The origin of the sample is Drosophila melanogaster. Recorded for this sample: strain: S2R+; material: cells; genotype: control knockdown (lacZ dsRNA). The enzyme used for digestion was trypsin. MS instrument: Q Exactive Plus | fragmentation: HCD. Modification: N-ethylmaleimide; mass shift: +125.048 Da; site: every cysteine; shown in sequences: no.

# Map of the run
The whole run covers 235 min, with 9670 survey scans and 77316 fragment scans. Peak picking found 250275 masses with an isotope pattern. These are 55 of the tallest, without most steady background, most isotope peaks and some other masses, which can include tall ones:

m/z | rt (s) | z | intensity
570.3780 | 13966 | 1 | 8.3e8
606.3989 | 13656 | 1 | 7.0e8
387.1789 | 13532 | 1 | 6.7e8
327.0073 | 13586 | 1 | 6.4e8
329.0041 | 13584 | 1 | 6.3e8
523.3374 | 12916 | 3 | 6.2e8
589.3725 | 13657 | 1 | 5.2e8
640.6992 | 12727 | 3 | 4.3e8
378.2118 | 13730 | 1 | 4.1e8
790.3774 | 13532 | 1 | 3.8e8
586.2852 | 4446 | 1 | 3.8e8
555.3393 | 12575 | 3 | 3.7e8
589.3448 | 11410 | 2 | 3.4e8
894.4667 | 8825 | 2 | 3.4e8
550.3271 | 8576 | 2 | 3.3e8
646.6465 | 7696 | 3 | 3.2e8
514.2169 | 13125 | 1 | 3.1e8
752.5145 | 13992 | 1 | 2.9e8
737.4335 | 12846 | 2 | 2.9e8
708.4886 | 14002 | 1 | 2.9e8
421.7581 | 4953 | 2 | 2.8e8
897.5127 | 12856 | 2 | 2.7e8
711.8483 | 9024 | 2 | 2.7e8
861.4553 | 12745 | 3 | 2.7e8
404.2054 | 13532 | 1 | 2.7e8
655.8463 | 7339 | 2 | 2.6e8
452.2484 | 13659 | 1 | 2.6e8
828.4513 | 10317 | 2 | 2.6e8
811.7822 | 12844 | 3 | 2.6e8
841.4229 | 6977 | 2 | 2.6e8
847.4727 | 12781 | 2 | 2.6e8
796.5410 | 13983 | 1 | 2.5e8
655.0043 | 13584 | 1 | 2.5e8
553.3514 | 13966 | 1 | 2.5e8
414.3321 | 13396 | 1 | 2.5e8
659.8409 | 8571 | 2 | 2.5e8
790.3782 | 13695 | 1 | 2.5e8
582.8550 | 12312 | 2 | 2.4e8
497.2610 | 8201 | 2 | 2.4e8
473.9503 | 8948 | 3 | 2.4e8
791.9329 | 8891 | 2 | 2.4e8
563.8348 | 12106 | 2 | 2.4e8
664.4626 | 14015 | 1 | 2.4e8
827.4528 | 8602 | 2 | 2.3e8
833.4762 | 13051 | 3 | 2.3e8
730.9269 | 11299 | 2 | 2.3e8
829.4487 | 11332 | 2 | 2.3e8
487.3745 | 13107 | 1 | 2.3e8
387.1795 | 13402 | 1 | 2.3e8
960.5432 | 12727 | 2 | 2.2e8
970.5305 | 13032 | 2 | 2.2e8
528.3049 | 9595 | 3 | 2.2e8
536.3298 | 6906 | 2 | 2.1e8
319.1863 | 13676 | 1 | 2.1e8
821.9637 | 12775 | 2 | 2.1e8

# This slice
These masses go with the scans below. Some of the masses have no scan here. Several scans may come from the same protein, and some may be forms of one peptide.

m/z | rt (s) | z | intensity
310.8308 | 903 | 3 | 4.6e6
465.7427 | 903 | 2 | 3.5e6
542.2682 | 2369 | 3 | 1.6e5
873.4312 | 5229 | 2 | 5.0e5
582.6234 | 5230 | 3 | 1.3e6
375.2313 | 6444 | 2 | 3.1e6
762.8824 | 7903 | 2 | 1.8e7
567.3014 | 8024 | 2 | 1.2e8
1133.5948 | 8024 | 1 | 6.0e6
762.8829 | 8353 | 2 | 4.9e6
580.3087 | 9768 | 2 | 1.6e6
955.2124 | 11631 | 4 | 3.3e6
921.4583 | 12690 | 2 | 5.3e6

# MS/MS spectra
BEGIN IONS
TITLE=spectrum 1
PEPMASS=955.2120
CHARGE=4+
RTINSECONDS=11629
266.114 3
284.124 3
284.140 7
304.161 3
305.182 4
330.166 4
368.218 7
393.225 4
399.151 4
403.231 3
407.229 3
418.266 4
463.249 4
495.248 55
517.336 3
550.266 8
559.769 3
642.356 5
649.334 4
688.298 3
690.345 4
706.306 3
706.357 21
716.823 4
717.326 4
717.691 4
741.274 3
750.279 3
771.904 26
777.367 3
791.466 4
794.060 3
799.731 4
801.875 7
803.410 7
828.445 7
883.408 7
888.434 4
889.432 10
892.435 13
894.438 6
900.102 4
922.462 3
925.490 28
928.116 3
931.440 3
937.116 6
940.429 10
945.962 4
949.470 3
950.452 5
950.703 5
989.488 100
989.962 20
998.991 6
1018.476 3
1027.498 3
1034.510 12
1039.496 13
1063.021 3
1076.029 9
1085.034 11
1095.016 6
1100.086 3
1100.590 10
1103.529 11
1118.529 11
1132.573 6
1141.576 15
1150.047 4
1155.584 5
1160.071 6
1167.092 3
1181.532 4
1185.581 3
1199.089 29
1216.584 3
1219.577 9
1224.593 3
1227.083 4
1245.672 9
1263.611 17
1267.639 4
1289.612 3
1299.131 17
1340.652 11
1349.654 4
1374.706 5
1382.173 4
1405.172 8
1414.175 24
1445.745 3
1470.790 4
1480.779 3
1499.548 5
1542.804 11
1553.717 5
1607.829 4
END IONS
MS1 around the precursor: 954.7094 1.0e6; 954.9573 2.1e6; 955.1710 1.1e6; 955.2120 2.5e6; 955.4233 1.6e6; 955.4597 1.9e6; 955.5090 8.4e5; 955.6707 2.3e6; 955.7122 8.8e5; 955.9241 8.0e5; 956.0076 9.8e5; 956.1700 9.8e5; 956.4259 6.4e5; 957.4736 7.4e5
Ranked matches: no confident match
Some peaks fit a peptide that may have been co-isolated: TADM[Oxidation]TGLDM[Oxidation]DSAEELQVVNYGIGGHYEPHFDFAR, 4+, precursor 955.17. Ions: y3 393.225, b7 706.306, y7 889.432, y8 1018.476, y9 1181.532, b14 1499.548

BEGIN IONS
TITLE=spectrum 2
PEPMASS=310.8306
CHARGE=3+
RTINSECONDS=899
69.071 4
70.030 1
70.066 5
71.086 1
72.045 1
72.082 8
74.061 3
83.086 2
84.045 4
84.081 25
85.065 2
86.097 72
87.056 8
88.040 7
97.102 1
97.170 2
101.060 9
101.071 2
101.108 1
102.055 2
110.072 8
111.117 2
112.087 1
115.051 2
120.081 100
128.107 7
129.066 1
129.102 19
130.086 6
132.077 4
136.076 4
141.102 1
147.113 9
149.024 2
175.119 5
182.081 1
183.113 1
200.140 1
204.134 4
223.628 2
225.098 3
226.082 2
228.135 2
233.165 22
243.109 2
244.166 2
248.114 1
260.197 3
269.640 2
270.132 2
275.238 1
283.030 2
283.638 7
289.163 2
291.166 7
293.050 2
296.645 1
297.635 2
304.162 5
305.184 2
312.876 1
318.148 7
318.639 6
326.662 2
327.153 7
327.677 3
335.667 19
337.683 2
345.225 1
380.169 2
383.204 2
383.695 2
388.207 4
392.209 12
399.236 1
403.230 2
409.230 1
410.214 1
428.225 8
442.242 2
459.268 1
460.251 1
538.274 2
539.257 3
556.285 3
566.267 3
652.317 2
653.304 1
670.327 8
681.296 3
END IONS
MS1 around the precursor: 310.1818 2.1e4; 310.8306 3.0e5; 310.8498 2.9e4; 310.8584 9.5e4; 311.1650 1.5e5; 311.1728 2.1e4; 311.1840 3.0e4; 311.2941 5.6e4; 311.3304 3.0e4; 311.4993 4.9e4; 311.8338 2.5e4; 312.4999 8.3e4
Ranked matches: {"FINQHSGK": "confident"}
Source protein: Isoleucine--tRNA ligase, cytoplasmic (IleRS, Q8MSW0)
Ions assigned: y1++ 74.061, imm Q-NH3 84.045, imm K-NH3 84.081, imm L/I 86.097, imm N 87.056, imm Q 101.071, imm K 101.108, imm H 110.072, imm F 120.081, y1-H2O 129.102, y1-NH3 130.086, y1 147.113, internal IN-CO 200.140, y2 204.134, internal HS 225.098, internal IN 228.135, a2 233.165, internal NQ 243.109, y5-H2O++ 269.640, y5-NH3++ 270.132, y3 291.166, y6-H2O++ 326.662, y6-NH3++ 327.153, y6++ 335.667, internal NQH 380.169, y7-H2O++ 383.204, y7-NH3++ 383.695, y7++ 392.209, y4-H2O 410.214, y4 428.225, y5-H2O 538.274, y5-NH3 539.257, y5 556.285, y6-H2O 652.317, y6-NH3 653.304, y6 670.327

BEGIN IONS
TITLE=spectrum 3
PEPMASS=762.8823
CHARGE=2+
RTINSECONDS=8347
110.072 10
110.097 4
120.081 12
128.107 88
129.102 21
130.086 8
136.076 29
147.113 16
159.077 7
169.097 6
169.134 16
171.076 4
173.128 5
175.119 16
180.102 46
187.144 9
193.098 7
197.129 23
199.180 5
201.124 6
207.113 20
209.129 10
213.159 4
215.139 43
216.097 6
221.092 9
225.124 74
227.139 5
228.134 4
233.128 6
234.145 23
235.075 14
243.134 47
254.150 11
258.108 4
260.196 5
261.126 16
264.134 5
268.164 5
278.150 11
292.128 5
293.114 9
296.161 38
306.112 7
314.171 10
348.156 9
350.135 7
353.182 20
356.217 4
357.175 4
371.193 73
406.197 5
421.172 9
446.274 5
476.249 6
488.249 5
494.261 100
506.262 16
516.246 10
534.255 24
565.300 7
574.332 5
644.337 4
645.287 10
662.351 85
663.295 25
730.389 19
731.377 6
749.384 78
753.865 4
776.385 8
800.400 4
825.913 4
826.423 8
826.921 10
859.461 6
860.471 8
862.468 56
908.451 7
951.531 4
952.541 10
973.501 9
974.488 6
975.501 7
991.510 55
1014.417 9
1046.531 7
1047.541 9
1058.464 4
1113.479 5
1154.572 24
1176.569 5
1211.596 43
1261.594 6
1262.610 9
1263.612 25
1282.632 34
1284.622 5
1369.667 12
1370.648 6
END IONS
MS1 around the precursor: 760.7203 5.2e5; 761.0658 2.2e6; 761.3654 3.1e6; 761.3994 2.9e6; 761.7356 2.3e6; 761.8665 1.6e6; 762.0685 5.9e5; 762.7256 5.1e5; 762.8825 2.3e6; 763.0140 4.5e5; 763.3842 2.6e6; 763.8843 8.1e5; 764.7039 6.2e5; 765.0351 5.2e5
Ranked matches: {"[Acetyl]-LSAGYELSPAPYSK": "leaning"}
Source protein: Isoleucine--tRNA ligase, cytoplasmic (IleRS, Q8MSW0), if the peptide is right
Ions assigned: a1 128.107, y1-H2O 129.102, y1-NH3 130.086, imm Y 136.076, y1 147.113, internal SA 159.077, internal PA 169.097, internal LS-CO 173.128, internal GY-CO 193.098, internal LS 201.124, a2 215.139, internal SAG 216.097, internal GY 221.092, b2-H2O 225.124, y2 234.145, b2 243.134, internal AGY 292.128, internal YE 293.114, b3-H2O 296.161, b3 314.171, internal PYS 348.156, internal GYE 350.135, b4-H2O 353.182, b4 371.193, internal YEL 406.197, internal AGYE 421.172, y4-H2O 476.249, y4 494.261, a5 506.262, b5-H2O 516.246, b5 534.255, y5 565.300, y6-H2O 644.337, b6-H2O 645.287, y6 662.351, b6 663.295, y7-H2O 731.377, y7 749.384, b7 776.385, y8 862.468, y9-H2O 973.501, y9-NH3 974.488, y9 991.510, y10 1154.572, y11 1211.596, y12 1282.632, y13 1369.667

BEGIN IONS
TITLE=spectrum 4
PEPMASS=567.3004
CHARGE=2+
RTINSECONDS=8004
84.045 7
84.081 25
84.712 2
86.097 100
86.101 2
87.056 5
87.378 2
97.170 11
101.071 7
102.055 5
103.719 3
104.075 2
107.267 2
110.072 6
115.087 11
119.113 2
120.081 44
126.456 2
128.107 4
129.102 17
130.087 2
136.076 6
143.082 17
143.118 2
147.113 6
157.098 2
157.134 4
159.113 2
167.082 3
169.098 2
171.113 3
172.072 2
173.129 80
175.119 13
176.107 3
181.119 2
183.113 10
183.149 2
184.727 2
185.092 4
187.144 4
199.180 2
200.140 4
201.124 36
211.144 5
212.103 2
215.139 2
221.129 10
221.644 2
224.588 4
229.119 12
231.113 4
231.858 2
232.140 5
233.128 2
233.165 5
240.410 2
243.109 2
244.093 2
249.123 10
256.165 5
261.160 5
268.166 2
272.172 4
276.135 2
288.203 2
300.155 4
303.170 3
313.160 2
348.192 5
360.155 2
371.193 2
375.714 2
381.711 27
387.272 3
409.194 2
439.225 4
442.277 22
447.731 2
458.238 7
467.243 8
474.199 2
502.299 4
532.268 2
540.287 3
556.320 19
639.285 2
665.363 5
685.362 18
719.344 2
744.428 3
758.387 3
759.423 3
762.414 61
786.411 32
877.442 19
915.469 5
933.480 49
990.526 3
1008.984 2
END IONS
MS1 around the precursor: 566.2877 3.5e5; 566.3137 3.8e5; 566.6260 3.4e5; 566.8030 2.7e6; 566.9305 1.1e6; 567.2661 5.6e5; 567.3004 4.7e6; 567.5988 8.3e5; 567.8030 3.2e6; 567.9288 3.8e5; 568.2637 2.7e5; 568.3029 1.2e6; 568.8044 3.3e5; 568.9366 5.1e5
Ranked matches: {"SIFTENPLGR": "confident"}
Source protein: Isoleucine--tRNA ligase, cytoplasmic (IleRS, Q8MSW0)
Ions assigned: imm E-H2O 84.045, imm L/I 86.097, imm N 87.056, imm E 102.055, imm F 120.081, internal LG-CO 143.118, internal LG 171.113, a2 173.129, y1 175.119, b2-H2O 183.113, internal PL-CO 183.149, b2 201.124, internal PL 211.144, internal NP 212.103, internal FT-CO 221.129, internal FT-H2O 231.113, y2 232.140, internal IF-CO 233.165, internal EN 244.093, internal FT 249.123, internal IF 261.160, internal PLG 268.166, b3 348.192, y4 442.277, y8-H2O++ 458.238, y8++ 467.243, y5 556.320, y6 685.362, y7 786.411, y8-H2O 915.469, y8 933.480

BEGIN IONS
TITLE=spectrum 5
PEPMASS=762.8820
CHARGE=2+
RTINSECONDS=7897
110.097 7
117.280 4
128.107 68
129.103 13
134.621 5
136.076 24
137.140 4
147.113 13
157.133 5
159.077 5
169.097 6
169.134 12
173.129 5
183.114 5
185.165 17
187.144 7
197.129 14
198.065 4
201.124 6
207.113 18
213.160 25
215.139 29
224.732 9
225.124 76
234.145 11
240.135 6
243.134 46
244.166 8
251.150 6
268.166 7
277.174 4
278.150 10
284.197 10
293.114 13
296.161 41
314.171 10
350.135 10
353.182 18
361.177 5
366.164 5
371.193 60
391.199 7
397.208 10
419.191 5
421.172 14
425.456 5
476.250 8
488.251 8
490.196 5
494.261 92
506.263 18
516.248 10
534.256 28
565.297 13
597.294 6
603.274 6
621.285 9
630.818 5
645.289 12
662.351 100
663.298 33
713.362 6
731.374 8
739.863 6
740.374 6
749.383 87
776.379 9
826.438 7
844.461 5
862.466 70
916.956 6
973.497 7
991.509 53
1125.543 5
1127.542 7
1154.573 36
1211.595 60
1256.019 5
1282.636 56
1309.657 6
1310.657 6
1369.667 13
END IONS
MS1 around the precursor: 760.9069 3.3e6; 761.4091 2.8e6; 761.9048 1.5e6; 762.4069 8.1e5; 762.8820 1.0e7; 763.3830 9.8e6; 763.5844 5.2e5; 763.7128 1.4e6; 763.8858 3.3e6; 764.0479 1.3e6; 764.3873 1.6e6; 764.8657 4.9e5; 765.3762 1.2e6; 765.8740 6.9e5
Ranked matches: {"[Acetyl]-LSAGYELSPAPYSK": "fairly confident"}
Source protein: Isoleucine--tRNA ligase, cytoplasmic (IleRS, Q8MSW0)
Ions assigned: a1 128.107, y1-H2O 129.103, imm Y 136.076, y1 147.113, internal SA 159.077, internal PA 169.097, internal LS-CO 173.129, internal LS-H2O 183.114, internal LS 201.124, a2 215.139, b2-H2O 225.124, y2 234.145, b2 243.134, internal YE 293.114, b3-H2O 296.161, b3 314.171, internal GYE 350.135, b4-H2O 353.182, b4 371.193, y3 397.208, internal APYS 419.191, internal AGYE 421.172, y4-H2O 476.250, y4 494.261, a5 506.263, b5-H2O 516.248, b5 534.256, y5 565.297, y11-H2O++ 597.294, b6-H2O 645.289, y6 662.351, b6 663.298, y7-H2O 731.374, y7 749.383, b7 776.379, y8-H2O 844.461, y8 862.466, y9-H2O 973.497, y9 991.509, y10 1154.573, y11 1211.595, y12 1282.636, y13 1369.667

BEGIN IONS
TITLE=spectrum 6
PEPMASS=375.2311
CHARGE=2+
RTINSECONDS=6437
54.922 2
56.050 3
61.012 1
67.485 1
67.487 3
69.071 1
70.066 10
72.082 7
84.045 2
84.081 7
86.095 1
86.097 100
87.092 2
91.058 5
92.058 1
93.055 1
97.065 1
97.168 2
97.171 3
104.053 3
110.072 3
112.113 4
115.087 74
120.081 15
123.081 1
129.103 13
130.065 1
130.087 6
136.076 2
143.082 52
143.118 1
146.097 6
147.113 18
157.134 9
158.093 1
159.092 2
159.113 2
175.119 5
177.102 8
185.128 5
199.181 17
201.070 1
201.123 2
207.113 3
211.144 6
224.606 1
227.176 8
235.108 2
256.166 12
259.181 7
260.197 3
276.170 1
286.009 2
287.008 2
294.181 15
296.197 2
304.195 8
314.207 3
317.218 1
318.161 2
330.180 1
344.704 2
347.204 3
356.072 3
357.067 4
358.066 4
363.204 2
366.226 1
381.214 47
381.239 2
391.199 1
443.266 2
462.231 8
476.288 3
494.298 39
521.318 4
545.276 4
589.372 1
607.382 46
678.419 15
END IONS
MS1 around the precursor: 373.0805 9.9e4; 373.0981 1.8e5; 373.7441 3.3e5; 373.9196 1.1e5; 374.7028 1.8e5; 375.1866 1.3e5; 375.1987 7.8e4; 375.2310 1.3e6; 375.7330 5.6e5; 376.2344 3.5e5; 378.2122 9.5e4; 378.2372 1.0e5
Ranked matches: not identified

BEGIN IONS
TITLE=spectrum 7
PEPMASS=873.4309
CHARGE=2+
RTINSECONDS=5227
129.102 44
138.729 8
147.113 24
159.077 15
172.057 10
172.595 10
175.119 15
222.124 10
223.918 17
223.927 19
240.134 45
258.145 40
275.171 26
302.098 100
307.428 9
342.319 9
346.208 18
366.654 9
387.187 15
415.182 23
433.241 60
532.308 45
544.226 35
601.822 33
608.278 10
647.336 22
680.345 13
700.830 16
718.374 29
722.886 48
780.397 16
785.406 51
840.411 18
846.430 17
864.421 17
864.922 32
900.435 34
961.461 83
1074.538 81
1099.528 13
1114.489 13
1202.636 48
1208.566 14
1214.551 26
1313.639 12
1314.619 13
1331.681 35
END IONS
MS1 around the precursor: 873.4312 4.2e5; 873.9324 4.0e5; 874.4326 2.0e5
Ranked matches: {"DADIEKIDQADVSAQK": "confident"}
Source protein: a variant or close relative of RH02355p (CG31037, Q6NNE1)
Ions assigned: y1-H2O 129.102, y1 147.113, a2 159.077, y2-NH3 258.145, y2 275.171, b3 302.098, y3 346.208, a4 387.187, b4 415.182, y4 433.241, y5 532.308, b5 544.226, y11++ 601.822, y6 647.336, b13++ 700.830, y7 718.374, y13++ 722.886, y14++ 780.397, b7 785.406, y8 846.430, precursor-H2O++ 864.421, precursor-NH3++ 864.922, b8 900.435, y9 961.461, y10 1074.538, b10 1099.528, y11 1202.636, b11 1214.551, y12 1331.681

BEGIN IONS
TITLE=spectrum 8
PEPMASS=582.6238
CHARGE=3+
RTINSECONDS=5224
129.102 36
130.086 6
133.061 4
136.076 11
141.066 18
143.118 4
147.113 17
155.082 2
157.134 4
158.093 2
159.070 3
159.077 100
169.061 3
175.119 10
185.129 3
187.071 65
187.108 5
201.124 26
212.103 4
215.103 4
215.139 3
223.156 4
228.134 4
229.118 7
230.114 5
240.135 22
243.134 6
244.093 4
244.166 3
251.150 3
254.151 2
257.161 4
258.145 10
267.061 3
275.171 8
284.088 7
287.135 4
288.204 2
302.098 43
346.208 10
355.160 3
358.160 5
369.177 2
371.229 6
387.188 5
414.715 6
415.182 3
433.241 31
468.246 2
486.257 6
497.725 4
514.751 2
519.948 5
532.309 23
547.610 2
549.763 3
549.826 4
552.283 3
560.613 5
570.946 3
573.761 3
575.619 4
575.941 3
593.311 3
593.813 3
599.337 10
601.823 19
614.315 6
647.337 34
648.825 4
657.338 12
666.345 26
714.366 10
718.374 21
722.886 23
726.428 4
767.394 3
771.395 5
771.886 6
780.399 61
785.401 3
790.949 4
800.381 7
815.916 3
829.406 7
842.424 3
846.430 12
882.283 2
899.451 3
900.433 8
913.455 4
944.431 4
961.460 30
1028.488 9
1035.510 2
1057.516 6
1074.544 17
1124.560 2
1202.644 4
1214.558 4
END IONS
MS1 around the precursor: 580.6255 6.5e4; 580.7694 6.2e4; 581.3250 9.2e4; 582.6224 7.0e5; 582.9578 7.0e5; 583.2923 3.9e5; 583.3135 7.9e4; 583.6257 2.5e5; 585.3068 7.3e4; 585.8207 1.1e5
Same neutral mass as scan 7, at another charge and at about the same time. The peaks in common include that scan's y7, y8, y9, y10, y11, y11++, y13++ and y14++.
Ranked matches: {"DADIEKIDQADVSAQK": "confident"}
Source protein: a variant or close relative of RH02355p (CG31037, Q6NNE1)
Ions assigned: y1-H2O 129.102, y1-NH3 130.086, y1 147.113, a2 159.077, b2-H2O 169.061, b2 187.071, internal VS 187.108, internal DI-CO 201.124, internal DV 215.103, internal IE-CO 215.139, internal DI 229.118, internal IE 243.134, internal DQ 244.093, y2-H2O 257.161, y2-NH3 258.145, y2 275.171, b3-H2O 284.088, internal SAQ 287.135, b3 302.098, y3 346.208, internal DIE 358.160, internal IEK 371.229, a4 387.188, y8-H2O++ 414.715, b4 415.182, y4 433.241, internal DIEK 486.257, b9++ 514.751, y5 532.309, y11-NH3++ 593.311, y11-NH3++ isotope 593.813, y11++ 601.823, y6 647.337, y12-H2O++ 657.338, y12++ 666.345, y13-NH3++ 714.366, y7 718.374, y13++ 722.886, b7-H2O 767.394, y14-H2O++ 771.395, y14-NH3++ 771.886, y14++ 780.399, b7 785.401, b15++ 800.381, y15++ 815.916, y8-NH3 829.406, y8 846.430, b8 900.433, y9-NH3 944.431, y9 961.460, b9 1028.488, y10-NH3 1057.516, y10 1074.544, y11 1202.644, b11 1214.558

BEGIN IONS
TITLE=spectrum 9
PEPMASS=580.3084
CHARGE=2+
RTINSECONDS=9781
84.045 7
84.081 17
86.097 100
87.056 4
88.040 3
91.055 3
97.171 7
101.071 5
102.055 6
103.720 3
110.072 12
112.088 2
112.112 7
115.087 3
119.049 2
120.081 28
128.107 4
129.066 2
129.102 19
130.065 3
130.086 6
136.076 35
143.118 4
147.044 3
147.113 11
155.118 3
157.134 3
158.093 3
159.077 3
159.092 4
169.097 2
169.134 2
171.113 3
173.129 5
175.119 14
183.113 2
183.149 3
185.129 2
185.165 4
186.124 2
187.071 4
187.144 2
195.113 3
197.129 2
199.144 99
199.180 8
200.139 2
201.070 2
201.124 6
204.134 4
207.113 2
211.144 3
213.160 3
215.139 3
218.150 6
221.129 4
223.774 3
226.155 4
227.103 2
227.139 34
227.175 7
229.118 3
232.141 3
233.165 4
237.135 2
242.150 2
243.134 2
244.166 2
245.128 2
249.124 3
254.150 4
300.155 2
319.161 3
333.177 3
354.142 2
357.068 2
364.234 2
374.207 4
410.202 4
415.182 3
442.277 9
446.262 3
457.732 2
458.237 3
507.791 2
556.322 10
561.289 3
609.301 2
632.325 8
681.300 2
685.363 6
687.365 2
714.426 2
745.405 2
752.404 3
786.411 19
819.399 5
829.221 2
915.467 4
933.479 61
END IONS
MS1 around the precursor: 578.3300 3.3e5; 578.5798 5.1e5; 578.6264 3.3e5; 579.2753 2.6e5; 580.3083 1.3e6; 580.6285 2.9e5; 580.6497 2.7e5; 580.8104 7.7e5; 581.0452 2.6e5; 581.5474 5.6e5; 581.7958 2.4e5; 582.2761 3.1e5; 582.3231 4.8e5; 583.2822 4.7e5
Relative to scan 4, the neutral mass is about 26.02 Da heavier. Recurring here: scan 4's y1, y2, y4, y5, y6, y7 and y8. Shifted by that mass: that scan's b2 to 227.139, b3 to 374.207.
Ranked matches: {"[Delta:H(2)C(2)]-SIFTENPLGR": "leaning"}
Source protein: Isoleucine--tRNA ligase, cytoplasmic (IleRS, Q8MSW0), if the peptide is right
Ions assigned: imm E-H2O 84.045, imm L/I 86.097, imm N 87.056, imm E 102.055, imm R-NH3 112.088, imm F 120.081, internal LG-CO 143.118, y1-NH3 158.093, internal LG 171.113, y1 175.119, internal PL-CO 183.149, a2 199.144, internal PL 211.144, internal FT-CO 221.129, b2 227.139, y2 232.141, internal FT 249.124, b3 374.207, y4 442.277, y8-H2O++ 458.237, y5 556.322, y6 685.363, y7 786.411, y8-H2O 915.467, y8 933.479

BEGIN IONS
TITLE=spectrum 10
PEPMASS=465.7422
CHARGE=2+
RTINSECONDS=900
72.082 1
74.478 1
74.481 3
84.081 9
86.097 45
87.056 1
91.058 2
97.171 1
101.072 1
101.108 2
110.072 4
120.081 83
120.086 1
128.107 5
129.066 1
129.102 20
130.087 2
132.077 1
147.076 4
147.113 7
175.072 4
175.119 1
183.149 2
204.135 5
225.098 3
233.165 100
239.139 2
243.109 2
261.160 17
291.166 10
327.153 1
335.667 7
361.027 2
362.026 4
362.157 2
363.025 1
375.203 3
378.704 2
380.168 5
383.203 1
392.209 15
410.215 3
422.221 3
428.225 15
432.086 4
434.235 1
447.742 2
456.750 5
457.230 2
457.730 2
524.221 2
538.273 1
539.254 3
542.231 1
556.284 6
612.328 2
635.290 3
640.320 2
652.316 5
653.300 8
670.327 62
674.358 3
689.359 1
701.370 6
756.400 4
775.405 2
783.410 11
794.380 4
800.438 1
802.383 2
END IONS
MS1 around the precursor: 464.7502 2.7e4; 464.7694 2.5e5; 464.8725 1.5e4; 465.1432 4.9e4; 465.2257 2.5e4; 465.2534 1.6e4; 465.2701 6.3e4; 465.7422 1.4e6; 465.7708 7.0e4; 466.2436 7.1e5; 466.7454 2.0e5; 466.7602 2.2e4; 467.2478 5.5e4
Same neutral mass as scan 2, at another charge and at about the same time. Shared peaks include scan 2's y1, y2, y3, y4, y5, y6, y6++ and y7++.
Ranked matches: {"FINQHSGK": "confident"}
Source protein: Isoleucine--tRNA ligase, cytoplasmic (IleRS, Q8MSW0)
Ions assigned: imm K-NH3 84.081, imm L/I 86.097, imm N 87.056, imm Q 101.072, imm K 101.108, imm H 110.072, imm F 120.081, y1-H2O 129.102, y1-NH3 130.087, y1 147.113, y2 204.135, internal HS 225.098, a2 233.165, internal NQ 243.109, b2 261.160, y3 291.166, y6-NH3++ 327.153, y6++ 335.667, b3 375.203, internal NQH 380.168, y7-H2O++ 383.203, y7++ 392.209, y4-H2O 410.215, y4 428.225, precursor-NH3++ 457.230, precursor-NH3++ isotope 457.730, y5-H2O 538.273, y5-NH3 539.254, y5 556.284, a5 612.328, b5 640.320, y6-H2O 652.316, y6-NH3 653.300, y6 670.327, y7 783.410

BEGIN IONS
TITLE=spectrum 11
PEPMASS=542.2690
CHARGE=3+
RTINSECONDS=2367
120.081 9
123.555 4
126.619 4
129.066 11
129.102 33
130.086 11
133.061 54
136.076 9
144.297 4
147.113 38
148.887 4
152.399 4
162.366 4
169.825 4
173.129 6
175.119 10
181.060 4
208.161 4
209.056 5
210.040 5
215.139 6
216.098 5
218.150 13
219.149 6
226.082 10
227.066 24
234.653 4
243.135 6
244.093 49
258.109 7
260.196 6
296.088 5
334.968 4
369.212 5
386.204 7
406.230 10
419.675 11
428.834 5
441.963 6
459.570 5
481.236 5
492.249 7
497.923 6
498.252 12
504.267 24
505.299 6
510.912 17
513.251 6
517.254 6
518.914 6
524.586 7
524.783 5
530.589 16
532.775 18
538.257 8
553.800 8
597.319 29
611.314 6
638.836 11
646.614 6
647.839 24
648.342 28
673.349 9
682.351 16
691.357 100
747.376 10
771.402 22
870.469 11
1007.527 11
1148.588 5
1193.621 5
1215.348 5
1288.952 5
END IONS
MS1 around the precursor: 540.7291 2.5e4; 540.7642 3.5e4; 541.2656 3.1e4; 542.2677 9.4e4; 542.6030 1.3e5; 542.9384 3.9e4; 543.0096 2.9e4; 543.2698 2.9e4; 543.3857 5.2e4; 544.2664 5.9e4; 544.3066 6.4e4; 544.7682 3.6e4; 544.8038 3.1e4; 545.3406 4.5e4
Ranked matches: {"DQSTSVHVHEVSTAK": "confident"}
Source protein: LD29573p (Rexo5, Q9VRX7)
Ions assigned: y1-H2O 129.102, y1-NH3 130.086, y1 147.113, a2 216.098, y2 218.150, b2-H2O 226.082, b2-NH3 227.066, b2 244.093, y7++ 386.204, y4 406.230, y9++ 504.267, y5 505.299, y10++ 553.800, y11++ 597.319, y12-H2O++ 638.836, y12++ 647.839, y12++ isotope 648.342, y13-H2O++ 682.351, y13++ 691.357, y7 771.402, y8 870.469, y9 1007.527, y11 1193.621

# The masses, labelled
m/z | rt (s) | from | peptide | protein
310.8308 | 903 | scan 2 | FINQHSGK | IleRS
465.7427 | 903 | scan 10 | FINQHSGK | IleRS
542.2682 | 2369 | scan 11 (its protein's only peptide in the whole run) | DQSTSVHVHEVSTAK | Rexo5 (rests on one peptide)
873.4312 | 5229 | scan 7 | DADIEKIDQADVSAQK | a variant or close relative of RH02355p (Q6NNE1)
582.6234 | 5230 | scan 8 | DADIEKIDQADVSAQK | a variant or close relative of RH02355p (Q6NNE1)
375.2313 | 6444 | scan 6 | unassigned | -
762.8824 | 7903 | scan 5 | [Acetyl]-LSAGYELSPAPYSK | IleRS
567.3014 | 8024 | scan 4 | SIFTENPLGR | IleRS
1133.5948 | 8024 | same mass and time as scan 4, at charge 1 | SIFTENPLGR | IleRS
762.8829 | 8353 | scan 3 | [Acetyl]-LSAGYELSPAPYSK (uncertain) | IleRS, if the peptide is right
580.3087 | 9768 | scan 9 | [Delta:H(2)C(2)]-SIFTENPLGR (uncertain) | IleRS, if the peptide is right
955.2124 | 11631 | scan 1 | unassigned | -
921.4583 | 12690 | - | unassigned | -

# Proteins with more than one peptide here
- Scans 2, 4, 5 and 10: 3 peptides of Isoleucine--tRNA ligase, cytoplasmic (IleRS, Q8MSW0). These scans cover residues 1195-1226 of its 1229 residues. Scans 3 and 9 may belong here too.